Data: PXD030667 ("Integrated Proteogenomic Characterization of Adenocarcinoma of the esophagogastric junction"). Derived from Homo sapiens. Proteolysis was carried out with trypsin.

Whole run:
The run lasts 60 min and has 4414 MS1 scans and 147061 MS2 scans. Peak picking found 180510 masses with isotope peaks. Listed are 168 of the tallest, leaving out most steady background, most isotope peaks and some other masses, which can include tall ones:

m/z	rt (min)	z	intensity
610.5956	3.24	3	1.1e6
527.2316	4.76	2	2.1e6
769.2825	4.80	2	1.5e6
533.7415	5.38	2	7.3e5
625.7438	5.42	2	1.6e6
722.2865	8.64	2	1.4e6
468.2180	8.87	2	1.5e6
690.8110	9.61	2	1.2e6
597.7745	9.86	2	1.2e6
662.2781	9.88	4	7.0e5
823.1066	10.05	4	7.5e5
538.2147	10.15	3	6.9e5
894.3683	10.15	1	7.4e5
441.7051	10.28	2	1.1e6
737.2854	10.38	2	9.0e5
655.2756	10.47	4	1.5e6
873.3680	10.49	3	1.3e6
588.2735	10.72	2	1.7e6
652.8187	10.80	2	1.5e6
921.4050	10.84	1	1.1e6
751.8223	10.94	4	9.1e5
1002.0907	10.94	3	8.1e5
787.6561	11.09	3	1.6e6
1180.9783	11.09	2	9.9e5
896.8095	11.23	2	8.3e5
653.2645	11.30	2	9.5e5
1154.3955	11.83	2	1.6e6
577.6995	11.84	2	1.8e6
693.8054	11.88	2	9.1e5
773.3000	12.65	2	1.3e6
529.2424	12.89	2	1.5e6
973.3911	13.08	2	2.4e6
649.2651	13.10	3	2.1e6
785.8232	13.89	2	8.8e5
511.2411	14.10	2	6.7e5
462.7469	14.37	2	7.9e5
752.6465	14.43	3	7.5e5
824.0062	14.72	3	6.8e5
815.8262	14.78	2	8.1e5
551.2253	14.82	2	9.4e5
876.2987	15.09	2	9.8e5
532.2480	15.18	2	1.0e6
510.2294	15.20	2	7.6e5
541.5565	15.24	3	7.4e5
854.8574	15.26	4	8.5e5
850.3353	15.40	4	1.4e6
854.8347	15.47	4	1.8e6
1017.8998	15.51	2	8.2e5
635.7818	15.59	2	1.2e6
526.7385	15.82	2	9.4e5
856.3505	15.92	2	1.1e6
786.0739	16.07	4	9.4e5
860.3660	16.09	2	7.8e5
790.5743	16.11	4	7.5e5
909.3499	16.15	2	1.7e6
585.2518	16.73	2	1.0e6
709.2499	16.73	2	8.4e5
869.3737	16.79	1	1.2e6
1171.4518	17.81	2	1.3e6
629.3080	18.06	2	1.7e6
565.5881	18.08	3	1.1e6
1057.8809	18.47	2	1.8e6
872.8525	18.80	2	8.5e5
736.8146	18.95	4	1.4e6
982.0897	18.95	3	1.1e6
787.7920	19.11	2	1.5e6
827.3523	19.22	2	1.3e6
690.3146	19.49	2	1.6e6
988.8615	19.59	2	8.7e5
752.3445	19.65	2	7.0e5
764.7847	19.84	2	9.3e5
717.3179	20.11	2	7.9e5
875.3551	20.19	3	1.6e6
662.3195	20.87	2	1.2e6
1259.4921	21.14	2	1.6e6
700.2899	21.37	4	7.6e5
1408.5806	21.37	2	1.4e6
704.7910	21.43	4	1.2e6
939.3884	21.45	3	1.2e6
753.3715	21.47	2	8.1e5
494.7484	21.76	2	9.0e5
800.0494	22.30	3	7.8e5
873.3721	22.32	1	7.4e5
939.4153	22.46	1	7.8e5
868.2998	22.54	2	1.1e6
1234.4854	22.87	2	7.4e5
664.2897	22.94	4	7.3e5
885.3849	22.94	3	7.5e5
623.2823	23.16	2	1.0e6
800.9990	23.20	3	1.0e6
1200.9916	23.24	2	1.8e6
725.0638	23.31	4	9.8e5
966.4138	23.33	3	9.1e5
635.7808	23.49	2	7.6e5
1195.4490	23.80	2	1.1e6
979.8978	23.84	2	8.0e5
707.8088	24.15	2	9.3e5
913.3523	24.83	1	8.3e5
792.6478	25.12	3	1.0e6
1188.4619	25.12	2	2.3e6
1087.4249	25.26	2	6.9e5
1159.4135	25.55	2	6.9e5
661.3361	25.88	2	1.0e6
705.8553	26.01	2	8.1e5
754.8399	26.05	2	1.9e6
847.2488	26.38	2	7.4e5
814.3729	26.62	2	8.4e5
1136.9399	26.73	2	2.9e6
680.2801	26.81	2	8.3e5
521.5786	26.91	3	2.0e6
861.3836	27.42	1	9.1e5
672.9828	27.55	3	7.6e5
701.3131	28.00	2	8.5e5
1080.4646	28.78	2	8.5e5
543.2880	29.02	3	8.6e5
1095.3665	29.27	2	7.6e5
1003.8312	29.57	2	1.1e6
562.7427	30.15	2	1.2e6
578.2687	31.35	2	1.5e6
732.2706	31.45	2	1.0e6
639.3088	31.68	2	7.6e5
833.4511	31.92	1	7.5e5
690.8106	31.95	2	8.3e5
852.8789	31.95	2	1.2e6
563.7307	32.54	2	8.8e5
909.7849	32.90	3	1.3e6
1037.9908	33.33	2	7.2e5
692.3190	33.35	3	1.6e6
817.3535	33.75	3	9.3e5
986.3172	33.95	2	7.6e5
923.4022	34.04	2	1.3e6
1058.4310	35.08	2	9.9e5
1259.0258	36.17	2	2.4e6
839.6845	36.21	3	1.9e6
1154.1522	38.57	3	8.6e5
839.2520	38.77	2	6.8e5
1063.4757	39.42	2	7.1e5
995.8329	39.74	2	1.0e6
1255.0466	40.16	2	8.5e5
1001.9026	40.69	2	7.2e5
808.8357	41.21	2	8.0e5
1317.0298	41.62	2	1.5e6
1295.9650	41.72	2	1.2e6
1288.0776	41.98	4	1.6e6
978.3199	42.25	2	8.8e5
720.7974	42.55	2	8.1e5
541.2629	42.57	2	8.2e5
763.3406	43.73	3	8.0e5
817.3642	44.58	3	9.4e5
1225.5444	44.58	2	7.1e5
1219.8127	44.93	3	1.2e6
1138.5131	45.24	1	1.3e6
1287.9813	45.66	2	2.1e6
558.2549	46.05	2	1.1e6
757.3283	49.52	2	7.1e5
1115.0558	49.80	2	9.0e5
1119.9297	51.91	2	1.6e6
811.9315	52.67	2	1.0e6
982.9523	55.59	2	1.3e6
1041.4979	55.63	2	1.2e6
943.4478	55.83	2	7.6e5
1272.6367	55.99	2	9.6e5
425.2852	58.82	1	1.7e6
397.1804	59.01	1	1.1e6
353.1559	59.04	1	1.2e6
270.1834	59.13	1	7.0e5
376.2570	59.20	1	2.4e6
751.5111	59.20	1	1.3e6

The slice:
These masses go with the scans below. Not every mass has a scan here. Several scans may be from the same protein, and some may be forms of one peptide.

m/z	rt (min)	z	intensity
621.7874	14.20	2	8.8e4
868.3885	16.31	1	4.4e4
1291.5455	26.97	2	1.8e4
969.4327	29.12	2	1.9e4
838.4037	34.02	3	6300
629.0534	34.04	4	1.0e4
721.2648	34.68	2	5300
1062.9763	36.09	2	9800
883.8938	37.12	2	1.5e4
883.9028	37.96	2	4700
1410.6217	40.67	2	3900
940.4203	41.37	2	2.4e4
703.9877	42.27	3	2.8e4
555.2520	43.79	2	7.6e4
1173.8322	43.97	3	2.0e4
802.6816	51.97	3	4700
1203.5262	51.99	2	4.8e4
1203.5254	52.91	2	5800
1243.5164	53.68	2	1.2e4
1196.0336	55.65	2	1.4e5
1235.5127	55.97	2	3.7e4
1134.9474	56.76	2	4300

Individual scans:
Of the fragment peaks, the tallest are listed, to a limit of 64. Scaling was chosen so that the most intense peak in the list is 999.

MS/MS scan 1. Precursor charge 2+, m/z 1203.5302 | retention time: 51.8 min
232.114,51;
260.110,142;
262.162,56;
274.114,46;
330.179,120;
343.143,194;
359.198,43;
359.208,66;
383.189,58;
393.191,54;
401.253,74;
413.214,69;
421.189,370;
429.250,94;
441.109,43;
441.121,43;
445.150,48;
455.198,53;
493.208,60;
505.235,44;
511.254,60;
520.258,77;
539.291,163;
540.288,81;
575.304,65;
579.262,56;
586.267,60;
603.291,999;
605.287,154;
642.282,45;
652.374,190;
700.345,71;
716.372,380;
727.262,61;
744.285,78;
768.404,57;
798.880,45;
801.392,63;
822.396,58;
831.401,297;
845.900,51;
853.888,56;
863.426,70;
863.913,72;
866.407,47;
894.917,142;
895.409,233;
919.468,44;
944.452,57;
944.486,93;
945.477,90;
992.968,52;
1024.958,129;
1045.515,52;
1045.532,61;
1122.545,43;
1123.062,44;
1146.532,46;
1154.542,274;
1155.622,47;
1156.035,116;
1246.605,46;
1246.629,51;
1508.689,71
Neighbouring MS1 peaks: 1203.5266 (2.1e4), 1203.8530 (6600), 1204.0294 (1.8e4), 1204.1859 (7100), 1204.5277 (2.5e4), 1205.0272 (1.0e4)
Sequence: FIC[Carbamidomethyl]VT[Phospho]PTTC[Carbamidomethyl]SNTIDLPM[Oxidation]SPR (prob. 0.60); FIC[Carbamidomethyl]VTPT[Phospho]TC[Carbamidomethyl]SNTIDLPM[Oxidation]SPR (prob. 0.20); FIC[Carbamidomethyl]VTPTT[Phospho]C[Carbamidomethyl]SNTIDLPM[Oxidation]SPR (prob. 0.15)
Positional isomers that this scan does not fully resolve.
Marked peaks for the first candidate: {"603.291": "y_5", "716.372": "y_6", "831.401": "y_7", "944.486": "y_8", "1045.532": "y_9", "1246.605": "y_11", "421.189": "b_3", "520.258": "b_4", "539.291": "y_5-CH4SO", "586.267": "y_5-NH3", "652.374": "y_6-CH4SO", "894.917": "y_16-H3PO4(2+)", "944.452": "y_17-H3PO4(2+)", "700.345": "b_6-H3PO4", "801.392": "b_7-H3PO4", "393.191": "a_3", "1154.542": "p-H3PO4(2+)", "441.121": "internal-C[Carbamidomethyl]VT[Phospho]"}

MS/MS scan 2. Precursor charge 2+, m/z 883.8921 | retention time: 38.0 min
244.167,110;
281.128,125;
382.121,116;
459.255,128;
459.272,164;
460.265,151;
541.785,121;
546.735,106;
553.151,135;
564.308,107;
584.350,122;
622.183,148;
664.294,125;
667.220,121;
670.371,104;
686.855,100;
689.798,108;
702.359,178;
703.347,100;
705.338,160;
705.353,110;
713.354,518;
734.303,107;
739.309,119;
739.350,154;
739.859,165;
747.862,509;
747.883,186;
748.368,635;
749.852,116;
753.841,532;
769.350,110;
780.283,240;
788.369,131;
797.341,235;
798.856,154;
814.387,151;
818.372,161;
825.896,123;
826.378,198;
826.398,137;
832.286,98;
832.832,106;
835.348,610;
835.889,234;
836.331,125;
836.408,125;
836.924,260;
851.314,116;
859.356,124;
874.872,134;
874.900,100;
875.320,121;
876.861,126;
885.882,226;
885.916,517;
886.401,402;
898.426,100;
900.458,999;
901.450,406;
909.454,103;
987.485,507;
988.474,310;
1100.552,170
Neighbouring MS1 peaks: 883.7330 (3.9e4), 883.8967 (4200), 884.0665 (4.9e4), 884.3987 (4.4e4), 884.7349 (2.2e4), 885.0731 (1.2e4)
Sequence: SSS[Phospho]PNNLSPTGWSQPK (prob. 0.65); S[Phospho]SSPNNLSPTGWSQPK (prob. 0.10)
Positional isomers that this scan does not fully resolve.
Marked peaks for the first candidate: {"244.167": "y_2", "459.255": "y_4", "702.359": "y_6", "900.458": "y_8", "987.485": "y_9", "1100.552": "y_10", "713.354": "y_13(2+)", "667.220": "b_6", "780.283": "b_7", "541.785": "y_10-H2O(2+)", "747.862": "y_14-H3PO4(2+)", "769.350": "b_8-H3PO4", "874.872": "p-H2O(2+)", "748.368": "y_14-H3PO4(2+)+i"}

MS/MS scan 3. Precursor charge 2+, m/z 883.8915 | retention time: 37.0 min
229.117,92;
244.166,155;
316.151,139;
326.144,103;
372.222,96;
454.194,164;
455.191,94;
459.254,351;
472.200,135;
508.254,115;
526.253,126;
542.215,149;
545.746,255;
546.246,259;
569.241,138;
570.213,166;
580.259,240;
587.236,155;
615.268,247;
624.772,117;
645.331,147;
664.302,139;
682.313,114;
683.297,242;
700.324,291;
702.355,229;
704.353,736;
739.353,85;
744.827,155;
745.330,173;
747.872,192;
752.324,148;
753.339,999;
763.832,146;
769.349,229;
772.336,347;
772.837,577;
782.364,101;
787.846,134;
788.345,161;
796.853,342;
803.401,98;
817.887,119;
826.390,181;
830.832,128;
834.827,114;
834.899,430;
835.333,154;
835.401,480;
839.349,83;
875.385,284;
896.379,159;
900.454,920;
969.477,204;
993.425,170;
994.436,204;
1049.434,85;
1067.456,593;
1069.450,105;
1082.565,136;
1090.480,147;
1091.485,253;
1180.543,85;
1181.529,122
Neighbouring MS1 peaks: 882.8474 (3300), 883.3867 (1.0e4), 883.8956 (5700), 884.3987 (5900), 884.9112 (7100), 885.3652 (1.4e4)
Sequence: SSSPNNLS[Phospho]PTGWSQPK (prob. 0.99)
Marked peaks: {"244.166": "y_2", "372.222": "y_3", "459.254": "y_4", "645.331": "y_5", "702.355": "y_6", "803.401": "y_7", "900.454": "y_8", "1067.456": "y_9", "1180.543": "y_10", "753.339": "y_13(2+)", "796.853": "y_14(2+)", "587.236": "b_6", "700.324": "b_7", "969.477": "y_9-H3PO4", "1049.434": "y_9-H2O", "1082.565": "y_10-H3PO4", "704.353": "y_13-H3PO4(2+)", "744.827": "y_13-NH3(2+)", "747.872": "y_14-H3PO4(2+)", "787.846": "y_14-H2O(2+)", "788.345": "y_14-NH3(2+)", "455.191": "b_5-H2O", "570.213": "b_6-NH3", "682.313": "b_7-H2O", "683.297": "b_7-NH3", "769.349": "b_8-H3PO4", "834.899": "p-H3PO4(2+)", "875.385": "p-NH3(2+)", "326.144": "internal-PNN", "745.330": "y_13-NH3(2+)+i", "835.401": "p-H3PO4(2+)+i"}

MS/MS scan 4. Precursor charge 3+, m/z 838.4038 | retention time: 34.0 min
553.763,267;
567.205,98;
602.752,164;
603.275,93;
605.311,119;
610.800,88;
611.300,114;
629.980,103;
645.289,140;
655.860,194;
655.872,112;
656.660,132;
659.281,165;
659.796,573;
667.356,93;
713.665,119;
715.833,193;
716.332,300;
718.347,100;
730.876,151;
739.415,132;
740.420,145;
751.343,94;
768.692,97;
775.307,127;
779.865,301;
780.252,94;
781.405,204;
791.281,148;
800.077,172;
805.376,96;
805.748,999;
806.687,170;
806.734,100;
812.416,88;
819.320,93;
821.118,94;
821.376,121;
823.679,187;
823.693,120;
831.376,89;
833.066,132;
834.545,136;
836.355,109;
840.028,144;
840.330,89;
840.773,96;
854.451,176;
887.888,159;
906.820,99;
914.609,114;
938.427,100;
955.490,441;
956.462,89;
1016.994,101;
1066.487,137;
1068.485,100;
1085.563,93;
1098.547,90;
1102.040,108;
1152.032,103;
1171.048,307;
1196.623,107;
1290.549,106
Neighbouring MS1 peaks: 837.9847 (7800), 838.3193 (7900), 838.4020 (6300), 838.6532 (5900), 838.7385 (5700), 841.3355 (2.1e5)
Sequence: VLAT[Phospho]EDRSDHLIQTDTVNLHR (prob. 0.50); VLATEDRS[Phospho]DHLIQTDTVNLHR (prob. 0.50)
Positional isomers that this scan does not fully resolve.
Marked peaks for the first candidate: {"739.415": "y_6", "854.451": "y_7", "955.490": "y_8", "1196.623": "y_10", "781.405": "y_13(2+)", "602.752": "b_10(2+)", "715.833": "b_12(2+)", "779.865": "b_13(2+)", "887.888": "b_15(2+)", "938.427": "b_16(2+)", "1102.040": "y_19-H3PO4(2+)", "611.300": "b_6-H3PO4", "553.763": "b_10-H3PO4(2+)", "730.876": "b_13-H3PO4(2+)", "821.376": "b_14-H2O(2+)", "805.748": "p-H3PO4(3+)", "716.332": "b_12(2+)+i"}

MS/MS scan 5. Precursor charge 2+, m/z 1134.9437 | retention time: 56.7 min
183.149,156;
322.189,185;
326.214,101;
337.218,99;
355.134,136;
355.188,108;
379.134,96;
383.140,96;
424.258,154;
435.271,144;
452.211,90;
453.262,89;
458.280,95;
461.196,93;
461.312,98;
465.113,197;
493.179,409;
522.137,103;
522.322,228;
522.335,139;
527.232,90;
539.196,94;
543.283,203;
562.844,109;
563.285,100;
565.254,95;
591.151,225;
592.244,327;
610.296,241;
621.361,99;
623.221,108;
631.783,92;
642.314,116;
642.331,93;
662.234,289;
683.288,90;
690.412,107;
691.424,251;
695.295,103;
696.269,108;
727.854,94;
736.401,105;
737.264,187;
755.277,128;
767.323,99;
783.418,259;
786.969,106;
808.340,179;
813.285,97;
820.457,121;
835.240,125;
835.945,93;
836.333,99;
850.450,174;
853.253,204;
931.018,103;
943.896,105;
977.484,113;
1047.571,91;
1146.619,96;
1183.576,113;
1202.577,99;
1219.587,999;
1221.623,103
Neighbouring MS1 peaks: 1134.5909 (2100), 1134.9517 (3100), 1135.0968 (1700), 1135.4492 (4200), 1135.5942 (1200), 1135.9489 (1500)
Sequence: [Acetyl]-AMSS[Phospho]GGS[Phospho]GGGVPEQEDSVLFR (prob. 0.50); [Acetyl]-AMS[Phospho]SGGS[Phospho]GGGVPEQEDSVLFR (prob. 0.20); [Acetyl]-AMS[Phospho]S[Phospho]GGSGGGVPEQEDSVLFR (prob. 0.15)
Positional isomers that this scan does not fully resolve.
Marked peaks for the first candidate: {"322.189": "y_2", "435.271": "y_3", "621.361": "y_5", "736.401": "y_6", "1219.587": "y_10", "610.296": "y_10(2+)", "1202.577": "y_10-NH3", "853.253": "b_10-H3PO4"}

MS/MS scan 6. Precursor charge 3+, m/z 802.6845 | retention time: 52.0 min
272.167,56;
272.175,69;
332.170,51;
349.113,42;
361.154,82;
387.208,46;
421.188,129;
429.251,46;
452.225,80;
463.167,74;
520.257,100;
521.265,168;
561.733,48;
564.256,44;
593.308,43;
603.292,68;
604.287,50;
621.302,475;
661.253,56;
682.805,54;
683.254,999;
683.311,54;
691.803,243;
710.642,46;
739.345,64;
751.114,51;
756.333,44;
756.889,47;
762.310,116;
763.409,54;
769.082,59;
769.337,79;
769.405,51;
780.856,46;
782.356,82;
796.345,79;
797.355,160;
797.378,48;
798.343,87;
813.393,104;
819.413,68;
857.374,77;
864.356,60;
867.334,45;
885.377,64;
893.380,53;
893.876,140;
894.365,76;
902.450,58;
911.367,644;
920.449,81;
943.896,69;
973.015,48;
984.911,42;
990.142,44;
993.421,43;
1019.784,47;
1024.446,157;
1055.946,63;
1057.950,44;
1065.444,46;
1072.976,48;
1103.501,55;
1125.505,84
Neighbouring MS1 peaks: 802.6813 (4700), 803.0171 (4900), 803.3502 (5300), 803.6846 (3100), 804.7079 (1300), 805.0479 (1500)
Sequence: FIC[Carbamidomethyl]VTPTTC[Carbamidomethyl]SNTIDLPM[Oxidation]S[Phospho]PR (prob. 0.99)
Marked peaks: {"272.175": "y_2", "683.254": "y_5", "796.345": "y_6", "911.367": "y_7", "1024.446": "y_8", "1125.505": "y_9", "893.380": "y_15(2+)", "943.896": "y_16(2+)", "993.421": "y_17(2+)", "421.188": "b_3", "520.257": "b_4", "621.302": "b_5", "819.413": "b_7", "920.449": "b_8", "813.393": "y_7-H3PO4", "984.911": "y_17-NH3(2+)", "603.292": "b_5-H2O", "902.450": "b_8-H2O", "593.308": "a_5", "361.154": "internal-C[Carbamidomethyl]VT", "661.253": "internal-PTTC[Carbamidomethyl]SN"}

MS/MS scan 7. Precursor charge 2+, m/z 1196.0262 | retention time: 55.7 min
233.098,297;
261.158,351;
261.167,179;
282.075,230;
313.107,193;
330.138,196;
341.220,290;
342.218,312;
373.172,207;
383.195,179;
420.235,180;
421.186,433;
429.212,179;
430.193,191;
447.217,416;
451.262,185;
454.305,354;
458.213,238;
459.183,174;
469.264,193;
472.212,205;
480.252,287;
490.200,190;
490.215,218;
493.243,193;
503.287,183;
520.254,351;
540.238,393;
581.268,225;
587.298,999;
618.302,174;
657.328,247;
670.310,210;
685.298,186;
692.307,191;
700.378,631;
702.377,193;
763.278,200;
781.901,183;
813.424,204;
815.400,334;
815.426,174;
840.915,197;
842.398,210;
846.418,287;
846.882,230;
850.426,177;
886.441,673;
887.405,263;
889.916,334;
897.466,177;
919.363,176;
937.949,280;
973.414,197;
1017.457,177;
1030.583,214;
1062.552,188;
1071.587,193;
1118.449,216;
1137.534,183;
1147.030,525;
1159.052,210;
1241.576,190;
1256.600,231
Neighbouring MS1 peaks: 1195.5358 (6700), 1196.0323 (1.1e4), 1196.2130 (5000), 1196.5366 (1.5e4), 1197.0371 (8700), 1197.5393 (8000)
Sequence: FIC[Carbamidomethyl]VTPTTC[Carbamidomethyl]SNT[Phospho]IDLPMSPR with an M+1 precursor (prob. 0.25); FIC[Carbamidomethyl]VTPTTC[Carbamidomethyl]S[Phospho]NTIDLPMSPR with an M+1 precursor (prob. 0.25); FIC[Carbamidomethyl]VTPTT[Phospho]C[Carbamidomethyl]SNTIDLPMSPR with an M+1 precursor (prob. 0.05)
Positional isomers that this scan does not fully resolve.
Marked peaks for the first candidate: {"587.298": "y_5", "700.378": "y_6", "815.400": "y_7", "261.158": "b_2", "421.186": "b_3", "520.254": "b_4"}

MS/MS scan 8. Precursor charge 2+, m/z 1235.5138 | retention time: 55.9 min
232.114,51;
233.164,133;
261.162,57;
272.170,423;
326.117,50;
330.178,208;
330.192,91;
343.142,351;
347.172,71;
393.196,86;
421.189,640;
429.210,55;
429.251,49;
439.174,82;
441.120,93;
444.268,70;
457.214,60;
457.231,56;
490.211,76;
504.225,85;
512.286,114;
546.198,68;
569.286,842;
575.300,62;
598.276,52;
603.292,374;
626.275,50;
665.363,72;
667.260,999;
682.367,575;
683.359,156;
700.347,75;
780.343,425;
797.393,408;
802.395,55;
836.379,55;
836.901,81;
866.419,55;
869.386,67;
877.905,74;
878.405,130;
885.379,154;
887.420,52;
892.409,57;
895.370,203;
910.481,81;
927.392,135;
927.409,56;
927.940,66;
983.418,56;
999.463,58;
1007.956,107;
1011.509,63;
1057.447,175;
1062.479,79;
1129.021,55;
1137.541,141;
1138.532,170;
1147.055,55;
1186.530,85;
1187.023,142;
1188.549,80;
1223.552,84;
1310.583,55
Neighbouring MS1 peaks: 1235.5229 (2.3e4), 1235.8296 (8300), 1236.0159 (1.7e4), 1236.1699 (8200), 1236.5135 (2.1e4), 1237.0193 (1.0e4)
Sequence: FIC[Carbamidomethyl]VT[Phospho]PTTC[Carbamidomethyl]SNTIDLPMS[Phospho]PR (prob. 0.98)
Marked peaks: {"272.170": "y_2", "439.174": "y_3", "667.260": "y_5", "780.343": "y_6", "895.370": "y_7", "1223.552": "y_10", "1310.583": "y_11", "885.379": "y_15(2+)", "261.162": "b_2", "421.189": "b_3", "569.286": "y_5-H3PO4", "682.367": "y_6-H3PO4", "797.393": "y_7-H3PO4", "910.481": "y_8-H3PO4", "1011.509": "y_9-H3PO4", "836.379": "y_15-H3PO4(2+)", "603.292": "b_5-H3PO4", "700.347": "b_6-H3PO4", "1062.479": "b_9-H3PO4", "233.164": "a_2", "393.196": "a_3", "1186.530": "p-H3PO4(2+)", "441.120": "internal-C[Carbamidomethyl]VT[Phospho]", "1187.023": "p-H3PO4(2+)+i"}

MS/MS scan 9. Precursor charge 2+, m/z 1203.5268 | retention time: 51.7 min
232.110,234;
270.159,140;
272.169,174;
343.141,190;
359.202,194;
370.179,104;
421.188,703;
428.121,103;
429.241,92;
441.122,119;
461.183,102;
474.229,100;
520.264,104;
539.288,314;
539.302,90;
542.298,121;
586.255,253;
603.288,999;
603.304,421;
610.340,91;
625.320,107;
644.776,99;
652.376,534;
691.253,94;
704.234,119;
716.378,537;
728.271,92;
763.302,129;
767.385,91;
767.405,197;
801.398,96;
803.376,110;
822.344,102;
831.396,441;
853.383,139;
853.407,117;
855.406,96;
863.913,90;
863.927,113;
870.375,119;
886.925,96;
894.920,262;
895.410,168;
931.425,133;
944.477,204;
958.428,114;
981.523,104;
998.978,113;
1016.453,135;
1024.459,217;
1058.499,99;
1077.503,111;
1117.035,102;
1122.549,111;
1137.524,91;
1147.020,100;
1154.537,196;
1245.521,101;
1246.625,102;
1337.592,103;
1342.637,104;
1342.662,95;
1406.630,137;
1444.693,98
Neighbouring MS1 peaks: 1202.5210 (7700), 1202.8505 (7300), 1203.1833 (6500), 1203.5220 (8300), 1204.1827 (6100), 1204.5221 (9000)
Same neutral mass as scan 6, in a different charge state and at about the same time. A modification may sit on another residue here, which would move the fragments between the two sites. Shared peaks include that scan's b_3, b_4 and y_2.
Sequence: FIC[Carbamidomethyl]VT[Phospho]PTTC[Carbamidomethyl]SNTIDLPM[Oxidation]SPR (prob. 0.85); FIC[Carbamidomethyl]VTPTT[Phospho]C[Carbamidomethyl]SNTIDLPM[Oxidation]SPR (prob. 0.05); FIC[Carbamidomethyl]VTPT[Phospho]TC[Carbamidomethyl]SNTIDLPM[Oxidation]SPR (prob. 0.05)
Positional isomers that this scan does not fully resolve.
Marked peaks for the first candidate: {"272.169": "y_2", "359.202": "y_3", "603.288": "y_5", "716.378": "y_6", "831.396": "y_7", "944.477": "y_8", "1246.625": "y_11", "1406.630": "y_12", "853.407": "y_15(2+)", "421.188": "b_3", "520.264": "b_4", "539.288": "y_5-CH4SO", "586.255": "y_5-NH3", "652.376": "y_6-CH4SO", "767.405": "y_7-CH4SO", "1342.637": "y_12-CH4SO", "894.920": "y_16-H3PO4(2+)", "1024.459": "y_18-H3PO4(2+)", "801.398": "b_7-H3PO4", "1154.537": "p-H3PO4(2+)"}

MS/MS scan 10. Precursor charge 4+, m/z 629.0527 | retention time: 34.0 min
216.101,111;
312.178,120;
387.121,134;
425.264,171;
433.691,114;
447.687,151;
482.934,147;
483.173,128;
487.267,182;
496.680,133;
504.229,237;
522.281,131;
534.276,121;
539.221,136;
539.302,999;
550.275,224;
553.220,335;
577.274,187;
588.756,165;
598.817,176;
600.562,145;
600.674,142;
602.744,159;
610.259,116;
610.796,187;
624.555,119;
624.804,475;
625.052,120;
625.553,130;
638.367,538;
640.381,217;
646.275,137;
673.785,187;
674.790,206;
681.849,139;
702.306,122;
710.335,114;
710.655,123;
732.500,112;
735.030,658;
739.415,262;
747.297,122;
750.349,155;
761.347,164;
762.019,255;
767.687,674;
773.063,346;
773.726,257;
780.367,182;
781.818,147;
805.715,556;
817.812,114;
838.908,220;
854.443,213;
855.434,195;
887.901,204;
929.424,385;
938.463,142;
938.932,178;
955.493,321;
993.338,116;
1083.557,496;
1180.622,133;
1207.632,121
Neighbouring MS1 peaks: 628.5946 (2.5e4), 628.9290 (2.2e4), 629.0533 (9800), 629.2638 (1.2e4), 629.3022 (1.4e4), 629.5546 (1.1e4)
Sequence: VLATEDRS[Phospho]DHLIQTDTVNLHR (prob. 0.65); VLAT[Phospho]EDRSDHLIQTDTVNLHR (prob. 0.30)
Positional isomers that this scan does not fully resolve.
Marked peaks for the first candidate: {"312.178": "y_2", "425.264": "y_3", "539.302": "y_4", "638.367": "y_5", "739.415": "y_6", "854.443": "y_7", "955.493": "y_8", "1083.557": "y_9", "598.817": "y_10(2+)", "482.934": "y_12(3+)", "710.335": "y_17(3+)", "767.687": "y_19(3+)", "602.744": "b_10(2+)", "887.901": "b_15(2+)", "780.367": "b_20(3+)", "522.281": "y_4-NH3", "938.463": "y_8-NH3", "838.908": "b_15-H3PO4(2+)", "929.424": "b_16-H2O(2+)", "624.555": "p-H2O(4+)", "624.804": "p-NH3(4+)", "625.052": "p-NH3(4+)+i"}

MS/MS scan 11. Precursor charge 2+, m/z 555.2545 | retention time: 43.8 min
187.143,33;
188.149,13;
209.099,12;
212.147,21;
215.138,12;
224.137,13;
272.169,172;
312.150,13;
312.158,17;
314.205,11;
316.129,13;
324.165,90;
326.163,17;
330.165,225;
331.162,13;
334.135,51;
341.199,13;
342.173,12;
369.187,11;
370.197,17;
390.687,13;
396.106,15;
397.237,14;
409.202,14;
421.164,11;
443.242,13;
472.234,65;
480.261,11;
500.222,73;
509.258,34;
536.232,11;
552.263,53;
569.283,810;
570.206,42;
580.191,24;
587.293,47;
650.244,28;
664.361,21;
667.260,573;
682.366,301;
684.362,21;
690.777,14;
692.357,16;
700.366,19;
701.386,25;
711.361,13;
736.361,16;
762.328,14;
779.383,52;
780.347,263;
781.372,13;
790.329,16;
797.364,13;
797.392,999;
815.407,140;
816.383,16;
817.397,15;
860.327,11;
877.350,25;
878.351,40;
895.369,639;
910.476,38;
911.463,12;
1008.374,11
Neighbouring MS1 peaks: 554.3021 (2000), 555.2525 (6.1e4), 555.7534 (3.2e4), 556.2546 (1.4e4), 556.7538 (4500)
Compared with scan 8, this peptide measures about 1360.52 Da lighter. The peaks in common include that scan's y_2, y_5, y_6 and y_7.
Sequence: TIDLPMS[Phospho]PR (prob. 0.99)
Marked peaks: {"272.169": "y_2", "570.206": "y_4", "667.260": "y_5", "334.135": "y_5(2+)", "780.347": "y_6", "895.369": "y_7", "215.138": "b_2", "330.165": "b_3", "443.242": "b_4", "341.199": "y_3-H3PO4", "421.164": "y_3-H2O", "472.234": "y_4-H3PO4", "569.283": "y_5-H3PO4", "650.244": "y_5-NH3", "682.366": "y_6-H3PO4", "762.328": "y_6-H2O", "797.392": "y_7-H3PO4", "877.350": "y_7-H2O", "878.351": "y_7-NH3", "910.476": "y_8-H3PO4", "312.158": "b_3-H2O", "187.143": "a_2"}

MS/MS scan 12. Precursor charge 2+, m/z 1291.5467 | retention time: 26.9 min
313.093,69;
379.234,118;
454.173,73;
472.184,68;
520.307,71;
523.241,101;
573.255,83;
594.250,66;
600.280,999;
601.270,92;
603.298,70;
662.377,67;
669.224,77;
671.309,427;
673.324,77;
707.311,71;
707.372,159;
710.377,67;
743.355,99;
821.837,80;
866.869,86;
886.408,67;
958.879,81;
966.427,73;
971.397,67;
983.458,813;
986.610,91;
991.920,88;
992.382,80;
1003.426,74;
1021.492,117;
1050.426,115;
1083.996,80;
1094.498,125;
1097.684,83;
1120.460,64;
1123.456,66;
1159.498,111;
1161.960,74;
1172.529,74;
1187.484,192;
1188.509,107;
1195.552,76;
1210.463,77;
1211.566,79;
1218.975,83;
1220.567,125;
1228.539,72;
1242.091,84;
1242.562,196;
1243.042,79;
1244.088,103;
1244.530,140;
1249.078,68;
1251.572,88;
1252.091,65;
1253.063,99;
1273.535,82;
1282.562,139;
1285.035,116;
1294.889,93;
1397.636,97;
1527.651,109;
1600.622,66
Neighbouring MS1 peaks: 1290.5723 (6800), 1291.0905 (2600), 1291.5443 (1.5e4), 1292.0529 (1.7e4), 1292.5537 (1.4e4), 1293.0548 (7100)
Sequence: YC[Carbamidomethyl]RPESQEHPEADPGSAAPY[Phospho]LK (prob. 0.90)
Marked peaks: {"600.280": "y_4", "671.309": "y_5", "886.408": "y_8", "983.458": "y_9", "1003.426": "y_18(2+)", "1050.426": "b_8", "1187.484": "b_9", "991.920": "b_18(2+)", "1161.960": "b_20(2+)", "966.427": "y_9-NH3", "1159.498": "a_9", "1242.562": "p-H3PO4(2+)", "1282.562": "p-H2O(2+)", "454.173": "internal-PY[Phospho]L"}

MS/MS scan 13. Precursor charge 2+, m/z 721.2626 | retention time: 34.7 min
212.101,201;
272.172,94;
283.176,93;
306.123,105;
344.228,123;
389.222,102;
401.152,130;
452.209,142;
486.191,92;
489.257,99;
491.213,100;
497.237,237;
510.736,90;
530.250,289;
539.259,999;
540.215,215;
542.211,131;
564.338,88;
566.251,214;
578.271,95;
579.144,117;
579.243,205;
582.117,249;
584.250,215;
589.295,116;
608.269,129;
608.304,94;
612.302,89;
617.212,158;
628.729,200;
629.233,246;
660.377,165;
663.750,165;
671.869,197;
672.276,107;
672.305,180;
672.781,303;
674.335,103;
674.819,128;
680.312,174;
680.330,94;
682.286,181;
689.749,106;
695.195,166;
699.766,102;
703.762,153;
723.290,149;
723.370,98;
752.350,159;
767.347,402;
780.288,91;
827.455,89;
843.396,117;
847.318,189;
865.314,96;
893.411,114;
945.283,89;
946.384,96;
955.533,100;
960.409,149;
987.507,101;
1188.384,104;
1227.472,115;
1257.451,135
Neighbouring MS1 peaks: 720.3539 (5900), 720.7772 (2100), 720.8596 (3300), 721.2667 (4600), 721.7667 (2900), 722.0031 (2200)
Sequence: none found

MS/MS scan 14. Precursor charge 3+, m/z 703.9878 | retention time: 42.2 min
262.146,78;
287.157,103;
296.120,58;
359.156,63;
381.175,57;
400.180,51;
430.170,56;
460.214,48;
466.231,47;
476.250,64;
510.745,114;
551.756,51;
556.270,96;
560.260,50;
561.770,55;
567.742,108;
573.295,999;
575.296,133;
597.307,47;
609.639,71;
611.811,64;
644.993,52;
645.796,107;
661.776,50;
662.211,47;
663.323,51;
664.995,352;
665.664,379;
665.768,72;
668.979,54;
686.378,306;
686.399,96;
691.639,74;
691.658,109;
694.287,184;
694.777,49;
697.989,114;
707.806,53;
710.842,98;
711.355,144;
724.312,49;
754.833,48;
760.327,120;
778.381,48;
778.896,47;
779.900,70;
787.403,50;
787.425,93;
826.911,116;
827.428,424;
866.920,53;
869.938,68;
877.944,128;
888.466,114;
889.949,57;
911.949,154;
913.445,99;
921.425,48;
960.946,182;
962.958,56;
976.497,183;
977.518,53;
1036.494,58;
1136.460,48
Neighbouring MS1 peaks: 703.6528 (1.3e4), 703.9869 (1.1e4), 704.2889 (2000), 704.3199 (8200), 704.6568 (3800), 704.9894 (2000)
Sequence: STST[Phospho]PNVHMVSTTLPVDSR with an M+1 precursor (prob. 0.45); STS[Phospho]TPNVHMVSTTLPVDSR with an M+1 precursor (prob. 0.25); STSTPNVHMVS[Phospho]TTLPVDSR with an M+1 precursor (prob. 0.20)
Positional isomers that this scan does not fully resolve.
Marked peaks for the first candidate: {"262.146": "y_2", "476.250": "y_4", "573.295": "y_5", "287.157": "y_5(2+)", "686.378": "y_6", "787.425": "y_7", "888.466": "y_8", "778.381": "y_14(2+)", "826.911": "y_15(2+)", "960.946": "y_17(2+)", "567.742": "b_10(2+)", "661.776": "b_12(2+)", "556.270": "y_5-NH3", "911.949": "y_17-H3PO4(2+)", "359.156": "b_4-H3PO4", "1036.494": "b_10-H3PO4", "663.323": "b_13-H3PO4(2+)", "760.327": "b_14-NH3(2+)", "697.989": "p-NH3(3+)"}

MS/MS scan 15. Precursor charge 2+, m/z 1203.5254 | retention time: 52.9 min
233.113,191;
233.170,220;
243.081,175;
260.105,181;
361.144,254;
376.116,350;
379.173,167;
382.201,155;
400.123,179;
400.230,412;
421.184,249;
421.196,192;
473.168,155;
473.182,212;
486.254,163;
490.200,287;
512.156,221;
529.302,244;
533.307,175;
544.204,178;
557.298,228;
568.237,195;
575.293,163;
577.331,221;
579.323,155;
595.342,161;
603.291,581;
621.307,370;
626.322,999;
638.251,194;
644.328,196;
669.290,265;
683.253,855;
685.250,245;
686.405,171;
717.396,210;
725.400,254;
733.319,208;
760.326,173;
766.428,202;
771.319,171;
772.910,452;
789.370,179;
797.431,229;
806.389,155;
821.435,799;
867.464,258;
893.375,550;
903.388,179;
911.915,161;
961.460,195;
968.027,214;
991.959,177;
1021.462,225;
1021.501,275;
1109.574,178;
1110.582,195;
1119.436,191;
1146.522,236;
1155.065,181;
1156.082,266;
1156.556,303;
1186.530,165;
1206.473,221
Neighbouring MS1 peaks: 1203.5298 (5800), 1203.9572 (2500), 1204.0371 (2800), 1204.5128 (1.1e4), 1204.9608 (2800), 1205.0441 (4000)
Sequence: FIC[Carbamidomethyl]VTPTTC[Carbamidomethyl]SNTIDLPM[Oxidation]S[Phospho]PR (prob. 0.45); FIC[Carbamidomethyl]VTPTTC[Carbamidomethyl]SNT[Phospho]IDLPM[Oxidation]SPR (prob. 0.05)
Positional isomers that this scan does not fully resolve.
Marked peaks for the first candidate: {"683.253": "y_5", "893.375": "y_15(2+)", "421.196": "b_3", "621.307": "b_5", "603.291": "b_5-H2O"}

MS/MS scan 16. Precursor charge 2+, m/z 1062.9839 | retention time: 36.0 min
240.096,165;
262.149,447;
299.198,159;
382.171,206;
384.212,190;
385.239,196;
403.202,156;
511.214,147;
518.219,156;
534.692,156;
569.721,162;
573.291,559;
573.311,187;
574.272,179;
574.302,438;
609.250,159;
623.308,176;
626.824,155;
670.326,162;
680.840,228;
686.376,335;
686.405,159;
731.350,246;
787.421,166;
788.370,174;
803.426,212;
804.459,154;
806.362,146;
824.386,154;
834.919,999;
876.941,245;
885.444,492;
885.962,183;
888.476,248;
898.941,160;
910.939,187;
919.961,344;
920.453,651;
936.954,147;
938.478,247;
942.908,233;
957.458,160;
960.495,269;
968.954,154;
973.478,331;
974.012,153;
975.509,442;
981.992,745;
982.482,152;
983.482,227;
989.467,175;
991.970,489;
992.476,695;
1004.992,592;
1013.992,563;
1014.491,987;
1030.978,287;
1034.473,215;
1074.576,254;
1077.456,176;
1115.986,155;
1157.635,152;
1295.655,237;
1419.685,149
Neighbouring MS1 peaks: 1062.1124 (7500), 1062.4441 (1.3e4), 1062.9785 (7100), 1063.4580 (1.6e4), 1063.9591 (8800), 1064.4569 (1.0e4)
Sequence: S[Phospho]TSTPNVHM[Oxidation]VSTTLPVDSR (prob. 0.45); STS[Phospho]TPNVHM[Oxidation]VSTTLPVDSR (prob. 0.40); STST[Phospho]PNVHM[Oxidation]VSTTLPVDSR (prob. 0.05)
Positional isomers that this scan does not fully resolve.
Marked peaks for the first candidate: {"262.149": "y_2", "573.291": "y_5", "686.376": "y_6", "787.421": "y_7", "888.476": "y_8", "975.509": "y_9", "1074.576": "y_10", "834.919": "y_15(2+)", "885.444": "y_16(2+)", "876.941": "y_16-NH3(2+)", "919.961": "y_17-H2O(2+)", "920.453": "y_17-NH3(2+)", "1013.992": "p-H3PO4(2+)", "1030.978": "p-CH4SO(2+)", "1014.491": "p-H3PO4(2+)+i"}

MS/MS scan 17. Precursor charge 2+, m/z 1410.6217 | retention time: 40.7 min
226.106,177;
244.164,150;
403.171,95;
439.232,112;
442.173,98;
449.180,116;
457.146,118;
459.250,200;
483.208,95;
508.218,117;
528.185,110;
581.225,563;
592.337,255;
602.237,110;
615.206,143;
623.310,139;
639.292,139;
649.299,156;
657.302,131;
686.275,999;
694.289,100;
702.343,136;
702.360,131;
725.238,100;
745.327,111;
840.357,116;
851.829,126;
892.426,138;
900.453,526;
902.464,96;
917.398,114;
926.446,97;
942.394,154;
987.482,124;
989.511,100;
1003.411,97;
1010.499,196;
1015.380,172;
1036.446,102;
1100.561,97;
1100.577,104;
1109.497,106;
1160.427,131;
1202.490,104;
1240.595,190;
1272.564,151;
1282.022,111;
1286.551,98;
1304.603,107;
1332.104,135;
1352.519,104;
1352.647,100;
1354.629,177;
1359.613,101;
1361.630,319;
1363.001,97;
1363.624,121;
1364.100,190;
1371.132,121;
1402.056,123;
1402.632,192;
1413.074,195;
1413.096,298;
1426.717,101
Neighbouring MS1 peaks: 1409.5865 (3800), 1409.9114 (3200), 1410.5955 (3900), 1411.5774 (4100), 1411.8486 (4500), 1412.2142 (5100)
Sequence: SHSESASPSALSSS[Phospho]PNNLSPTGWSQPK (prob. 0.35); SHSESASPSALSS[Phospho]SPNNLSPTGWSQPK (prob. 0.20); S[Phospho]HSESASPSALSSSPNNLSPTGWSQPK (prob. 0.15); SHSESASPS[Phospho]ALSSSPNNLSPTGWSQPK (prob. 0.10)
Positional isomers that this scan does not fully resolve.
Marked peaks for the first candidate: {"244.164": "y_2", "459.250": "y_4", "702.360": "y_6", "900.453": "y_8", "987.482": "y_9", "1100.577": "y_10", "686.275": "b_7", "917.398": "b_18(2+)", "581.225": "b_6-H2O", "649.299": "b_14-H3PO4(2+)", "851.829": "b_17-H2O(2+)", "1361.630": "p-H3PO4(2+)", "439.232": "internal-PNNL", "623.310": "internal-PNNLSP", "657.302": "internal-PTGWSQ"}

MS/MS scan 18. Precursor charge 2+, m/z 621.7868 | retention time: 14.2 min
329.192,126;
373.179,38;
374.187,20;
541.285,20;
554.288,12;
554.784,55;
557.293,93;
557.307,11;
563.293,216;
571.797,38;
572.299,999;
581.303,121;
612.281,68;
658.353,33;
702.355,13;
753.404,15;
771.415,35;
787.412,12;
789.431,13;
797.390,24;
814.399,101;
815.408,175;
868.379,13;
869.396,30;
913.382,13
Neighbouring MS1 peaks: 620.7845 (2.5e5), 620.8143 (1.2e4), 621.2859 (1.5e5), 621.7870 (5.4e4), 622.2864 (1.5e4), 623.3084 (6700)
Sequence: unknown

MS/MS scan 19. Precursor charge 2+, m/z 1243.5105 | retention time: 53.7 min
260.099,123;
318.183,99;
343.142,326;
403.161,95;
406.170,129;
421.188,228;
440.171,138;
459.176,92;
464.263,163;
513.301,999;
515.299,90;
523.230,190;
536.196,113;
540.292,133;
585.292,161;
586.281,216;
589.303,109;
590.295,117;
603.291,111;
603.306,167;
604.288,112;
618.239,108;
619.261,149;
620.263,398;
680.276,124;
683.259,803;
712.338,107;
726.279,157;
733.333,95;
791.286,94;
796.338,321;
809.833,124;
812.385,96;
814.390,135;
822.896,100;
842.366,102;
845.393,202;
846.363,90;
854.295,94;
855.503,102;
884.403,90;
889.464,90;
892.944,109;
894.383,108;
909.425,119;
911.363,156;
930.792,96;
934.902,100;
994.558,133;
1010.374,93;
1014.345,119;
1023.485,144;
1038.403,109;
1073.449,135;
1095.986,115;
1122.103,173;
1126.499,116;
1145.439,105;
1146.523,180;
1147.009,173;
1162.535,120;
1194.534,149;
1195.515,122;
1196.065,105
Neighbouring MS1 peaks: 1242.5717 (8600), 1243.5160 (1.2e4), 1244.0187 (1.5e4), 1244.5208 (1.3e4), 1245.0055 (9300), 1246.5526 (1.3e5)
Sequence: FIC[Carbamidomethyl]VTPTTC[Carbamidomethyl]S[Phospho]NTIDLPM[Oxidation]S[Phospho]PR (prob. 0.35); FIC[Carbamidomethyl]VT[Phospho]PTTC[Carbamidomethyl]SNTIDLPM[Oxidation]S[Phospho]PR (prob. 0.30); FIC[Carbamidomethyl]VTPTT[Phospho]C[Carbamidomethyl]SNTIDLPM[Oxidation]S[Phospho]PR (prob. 0.10); FIC[Carbamidomethyl]VTPTTC[Carbamidomethyl]SNT[Phospho]IDLPM[Oxidation]S[Phospho]PR (prob. 0.10)
Positional isomers that this scan does not fully resolve.
Marked peaks for the first candidate: {"683.259": "y_5", "796.338": "y_6", "911.363": "y_7", "421.188": "b_3", "585.292": "y_5-H3PO4", "619.261": "y_5-CH4SO", "934.902": "y_16-H3PO4(2+)", "603.291": "b_5-H2O", "1194.534": "p-H3PO4(2+)"}

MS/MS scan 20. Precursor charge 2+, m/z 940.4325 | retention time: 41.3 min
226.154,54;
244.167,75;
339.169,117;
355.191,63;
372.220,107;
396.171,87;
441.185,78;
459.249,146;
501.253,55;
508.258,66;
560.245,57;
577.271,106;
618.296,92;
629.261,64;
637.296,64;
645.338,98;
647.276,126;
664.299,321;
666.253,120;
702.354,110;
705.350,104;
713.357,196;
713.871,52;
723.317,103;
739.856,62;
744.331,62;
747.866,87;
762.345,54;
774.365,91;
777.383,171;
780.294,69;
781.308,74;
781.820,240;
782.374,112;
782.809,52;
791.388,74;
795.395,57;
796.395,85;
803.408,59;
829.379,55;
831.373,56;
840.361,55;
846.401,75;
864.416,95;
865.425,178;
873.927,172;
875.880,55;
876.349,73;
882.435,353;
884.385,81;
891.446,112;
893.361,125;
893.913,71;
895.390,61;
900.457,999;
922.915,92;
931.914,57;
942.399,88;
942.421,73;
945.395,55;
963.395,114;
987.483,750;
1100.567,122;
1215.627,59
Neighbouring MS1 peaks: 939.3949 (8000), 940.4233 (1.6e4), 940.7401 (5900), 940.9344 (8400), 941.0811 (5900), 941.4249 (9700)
Relative to scan 3, the neutral mass is about 113.08 Da heavier. Recurring here: that scan's y_2, y_3, y_4, y_5, y_6, y_7 and y_8.
Sequence: LSSS[Phospho]PNNLSPTGWSQPK (prob. 0.95)
Marked peaks: {"244.167": "y_2", "372.220": "y_3", "459.249": "y_4", "645.338": "y_5", "702.354": "y_6", "803.408": "y_7", "900.457": "y_8", "987.483": "y_9", "1100.567": "y_10", "713.357": "y_13(2+)", "840.361": "y_15(2+)", "666.253": "b_6", "780.294": "b_7", "893.361": "b_8", "226.154": "y_2-H2O", "355.191": "y_3-NH3", "747.866": "y_14-H3PO4(2+)", "791.388": "y_15-H3PO4(2+)", "831.373": "y_15-H2O(2+)", "795.395": "b_8-H3PO4", "876.349": "b_8-NH3", "882.435": "b_9-H3PO4", "963.395": "b_9-NH3", "891.446": "p-H3PO4(2+)", "931.914": "p-NH3(2+)"}

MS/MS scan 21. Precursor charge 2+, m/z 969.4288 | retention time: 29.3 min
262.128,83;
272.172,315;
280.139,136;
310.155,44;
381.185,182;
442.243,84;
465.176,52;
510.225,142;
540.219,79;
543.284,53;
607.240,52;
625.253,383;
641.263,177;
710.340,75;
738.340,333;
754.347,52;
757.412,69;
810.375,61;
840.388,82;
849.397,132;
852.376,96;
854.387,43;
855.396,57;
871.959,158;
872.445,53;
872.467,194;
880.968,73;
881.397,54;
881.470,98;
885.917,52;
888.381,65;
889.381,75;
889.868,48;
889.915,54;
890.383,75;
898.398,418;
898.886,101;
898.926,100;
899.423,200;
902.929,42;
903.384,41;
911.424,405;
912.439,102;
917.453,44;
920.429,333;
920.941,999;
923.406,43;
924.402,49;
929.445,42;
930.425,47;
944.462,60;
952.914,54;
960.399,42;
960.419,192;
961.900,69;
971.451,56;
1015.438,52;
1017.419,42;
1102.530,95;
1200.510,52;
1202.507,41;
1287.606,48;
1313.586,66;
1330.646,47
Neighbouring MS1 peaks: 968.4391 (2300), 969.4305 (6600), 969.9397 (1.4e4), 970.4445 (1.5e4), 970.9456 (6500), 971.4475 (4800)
Sequence: AAHTEDINAC[Carbamidomethyl]TLTTS[Phospho]PR (prob. 0.95)
Marked peaks: {"272.172": "y_2", "540.219": "y_4", "641.263": "y_5", "754.347": "y_6", "855.396": "y_7", "1015.438": "y_8", "1200.510": "y_10", "1313.586": "y_11", "898.398": "y_15(2+)", "280.139": "b_3", "381.185": "b_4", "510.225": "b_5", "625.253": "b_6", "738.340": "b_7", "852.376": "b_8", "923.406": "b_9", "442.243": "y_4-H3PO4", "543.284": "y_5-H3PO4", "757.412": "y_7-H3PO4", "917.453": "y_8-H3PO4", "1102.530": "y_10-H3PO4", "1330.646": "y_12-H3PO4", "849.397": "y_15-H3PO4(2+)", "889.381": "y_15-H2O(2+)", "889.868": "y_15-NH3(2+)", "262.128": "b_3-H2O", "607.240": "b_6-H2O", "710.340": "a_7", "920.429": "p-H3PO4(2+)", "960.419": "p-H2O(2+)", "924.402": "b_9+i"}

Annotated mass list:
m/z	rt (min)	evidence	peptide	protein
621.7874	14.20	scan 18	unknown	-
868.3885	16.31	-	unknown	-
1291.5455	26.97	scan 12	YC[Carbamidomethyl]RPESQEHPEADPGSAAPY[Phospho]LK	STAT3
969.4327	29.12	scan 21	AAHTEDINAC[Carbamidomethyl]TLTTS[Phospho]PR	RAF1
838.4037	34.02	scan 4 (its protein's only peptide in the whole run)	VLAT[Phospho]EDRSDHLIQTDTVNLHR (site uncertain)	RAB9A (rests on one peptide)
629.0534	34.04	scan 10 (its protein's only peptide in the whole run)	VLATEDRS[Phospho]DHLIQTDTVNLHR (site uncertain)	RAB9A (rests on one peptide)
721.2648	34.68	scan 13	unknown	-
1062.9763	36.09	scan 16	S[Phospho]TSTPNVHM[Oxidation]VSTTLPVDSR (site uncertain)	RAF1
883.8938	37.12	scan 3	SSSPNNLS[Phospho]PTGWSQPK	RAF1
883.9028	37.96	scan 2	SSS[Phospho]PNNLSPTGWSQPK (uncertain)	RAF1, if the peptide is right
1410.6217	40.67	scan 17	SHSESASPSALSSS[Phospho]PNNLSPTGWSQPK (only a guess)	RAF1, if the peptide is right
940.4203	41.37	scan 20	LSSS[Phospho]PNNLSPTGWSQPK	RAF1
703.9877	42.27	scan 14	STST[Phospho]PNVHMVSTTLPVDSR with an M+1 precursor (site uncertain)	RAF1
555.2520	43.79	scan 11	TIDLPMS[Phospho]PR	STAT3
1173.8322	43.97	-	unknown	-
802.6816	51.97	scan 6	FIC[Carbamidomethyl]VTPTTC[Carbamidomethyl]SNTIDLPM[Oxidation]S[Phospho]PR	STAT3
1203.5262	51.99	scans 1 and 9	FIC[Carbamidomethyl]VT[Phospho]PTTC[Carbamidomethyl]SNTIDLPM[Oxidation]SPR (site uncertain)	STAT3
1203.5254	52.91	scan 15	FIC[Carbamidomethyl]VTPTTC[Carbamidomethyl]SNTIDLPM[Oxidation]S[Phospho]PR (only a guess)	STAT3, if the peptide is right
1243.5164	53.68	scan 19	FIC[Carbamidomethyl]VTPTTC[Carbamidomethyl]S[Phospho]NTIDLPM[Oxidation]S[Phospho]PR (site uncertain)	STAT3
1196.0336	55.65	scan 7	FIC[Carbamidomethyl]VTPTTC[Carbamidomethyl]SNT[Phospho]IDLPMSPR with an M+1 precursor (only a guess)	STAT3, if the peptide is right
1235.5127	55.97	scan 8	FIC[Carbamidomethyl]VT[Phospho]PTTC[Carbamidomethyl]SNTIDLPMS[Phospho]PR	STAT3
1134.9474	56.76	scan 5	[Acetyl]-AMSS[Phospho]GGS[Phospho]GGGVPEQEDSVLFR (site uncertain)	SMN1

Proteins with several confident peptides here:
- Scans 1, 6, 8, 9, 11, 12 and 19: 3 peptides of Signal transducer and activator of transcription 3 (STAT3, P40763). These scans cover residues 686-707 and 710-729 of its 770 residues. Scans 7 and 15 may belong here too.
- Scans 3, 14, 16, 20 and 21: 4 peptides of RAF proto-oncogene serine/threonine-protein kinase (RAF1, P04049). These scans cover residues 257-275, 293-309 and 628-644 of its 648 residues. Scans 2 and 17 may belong here too.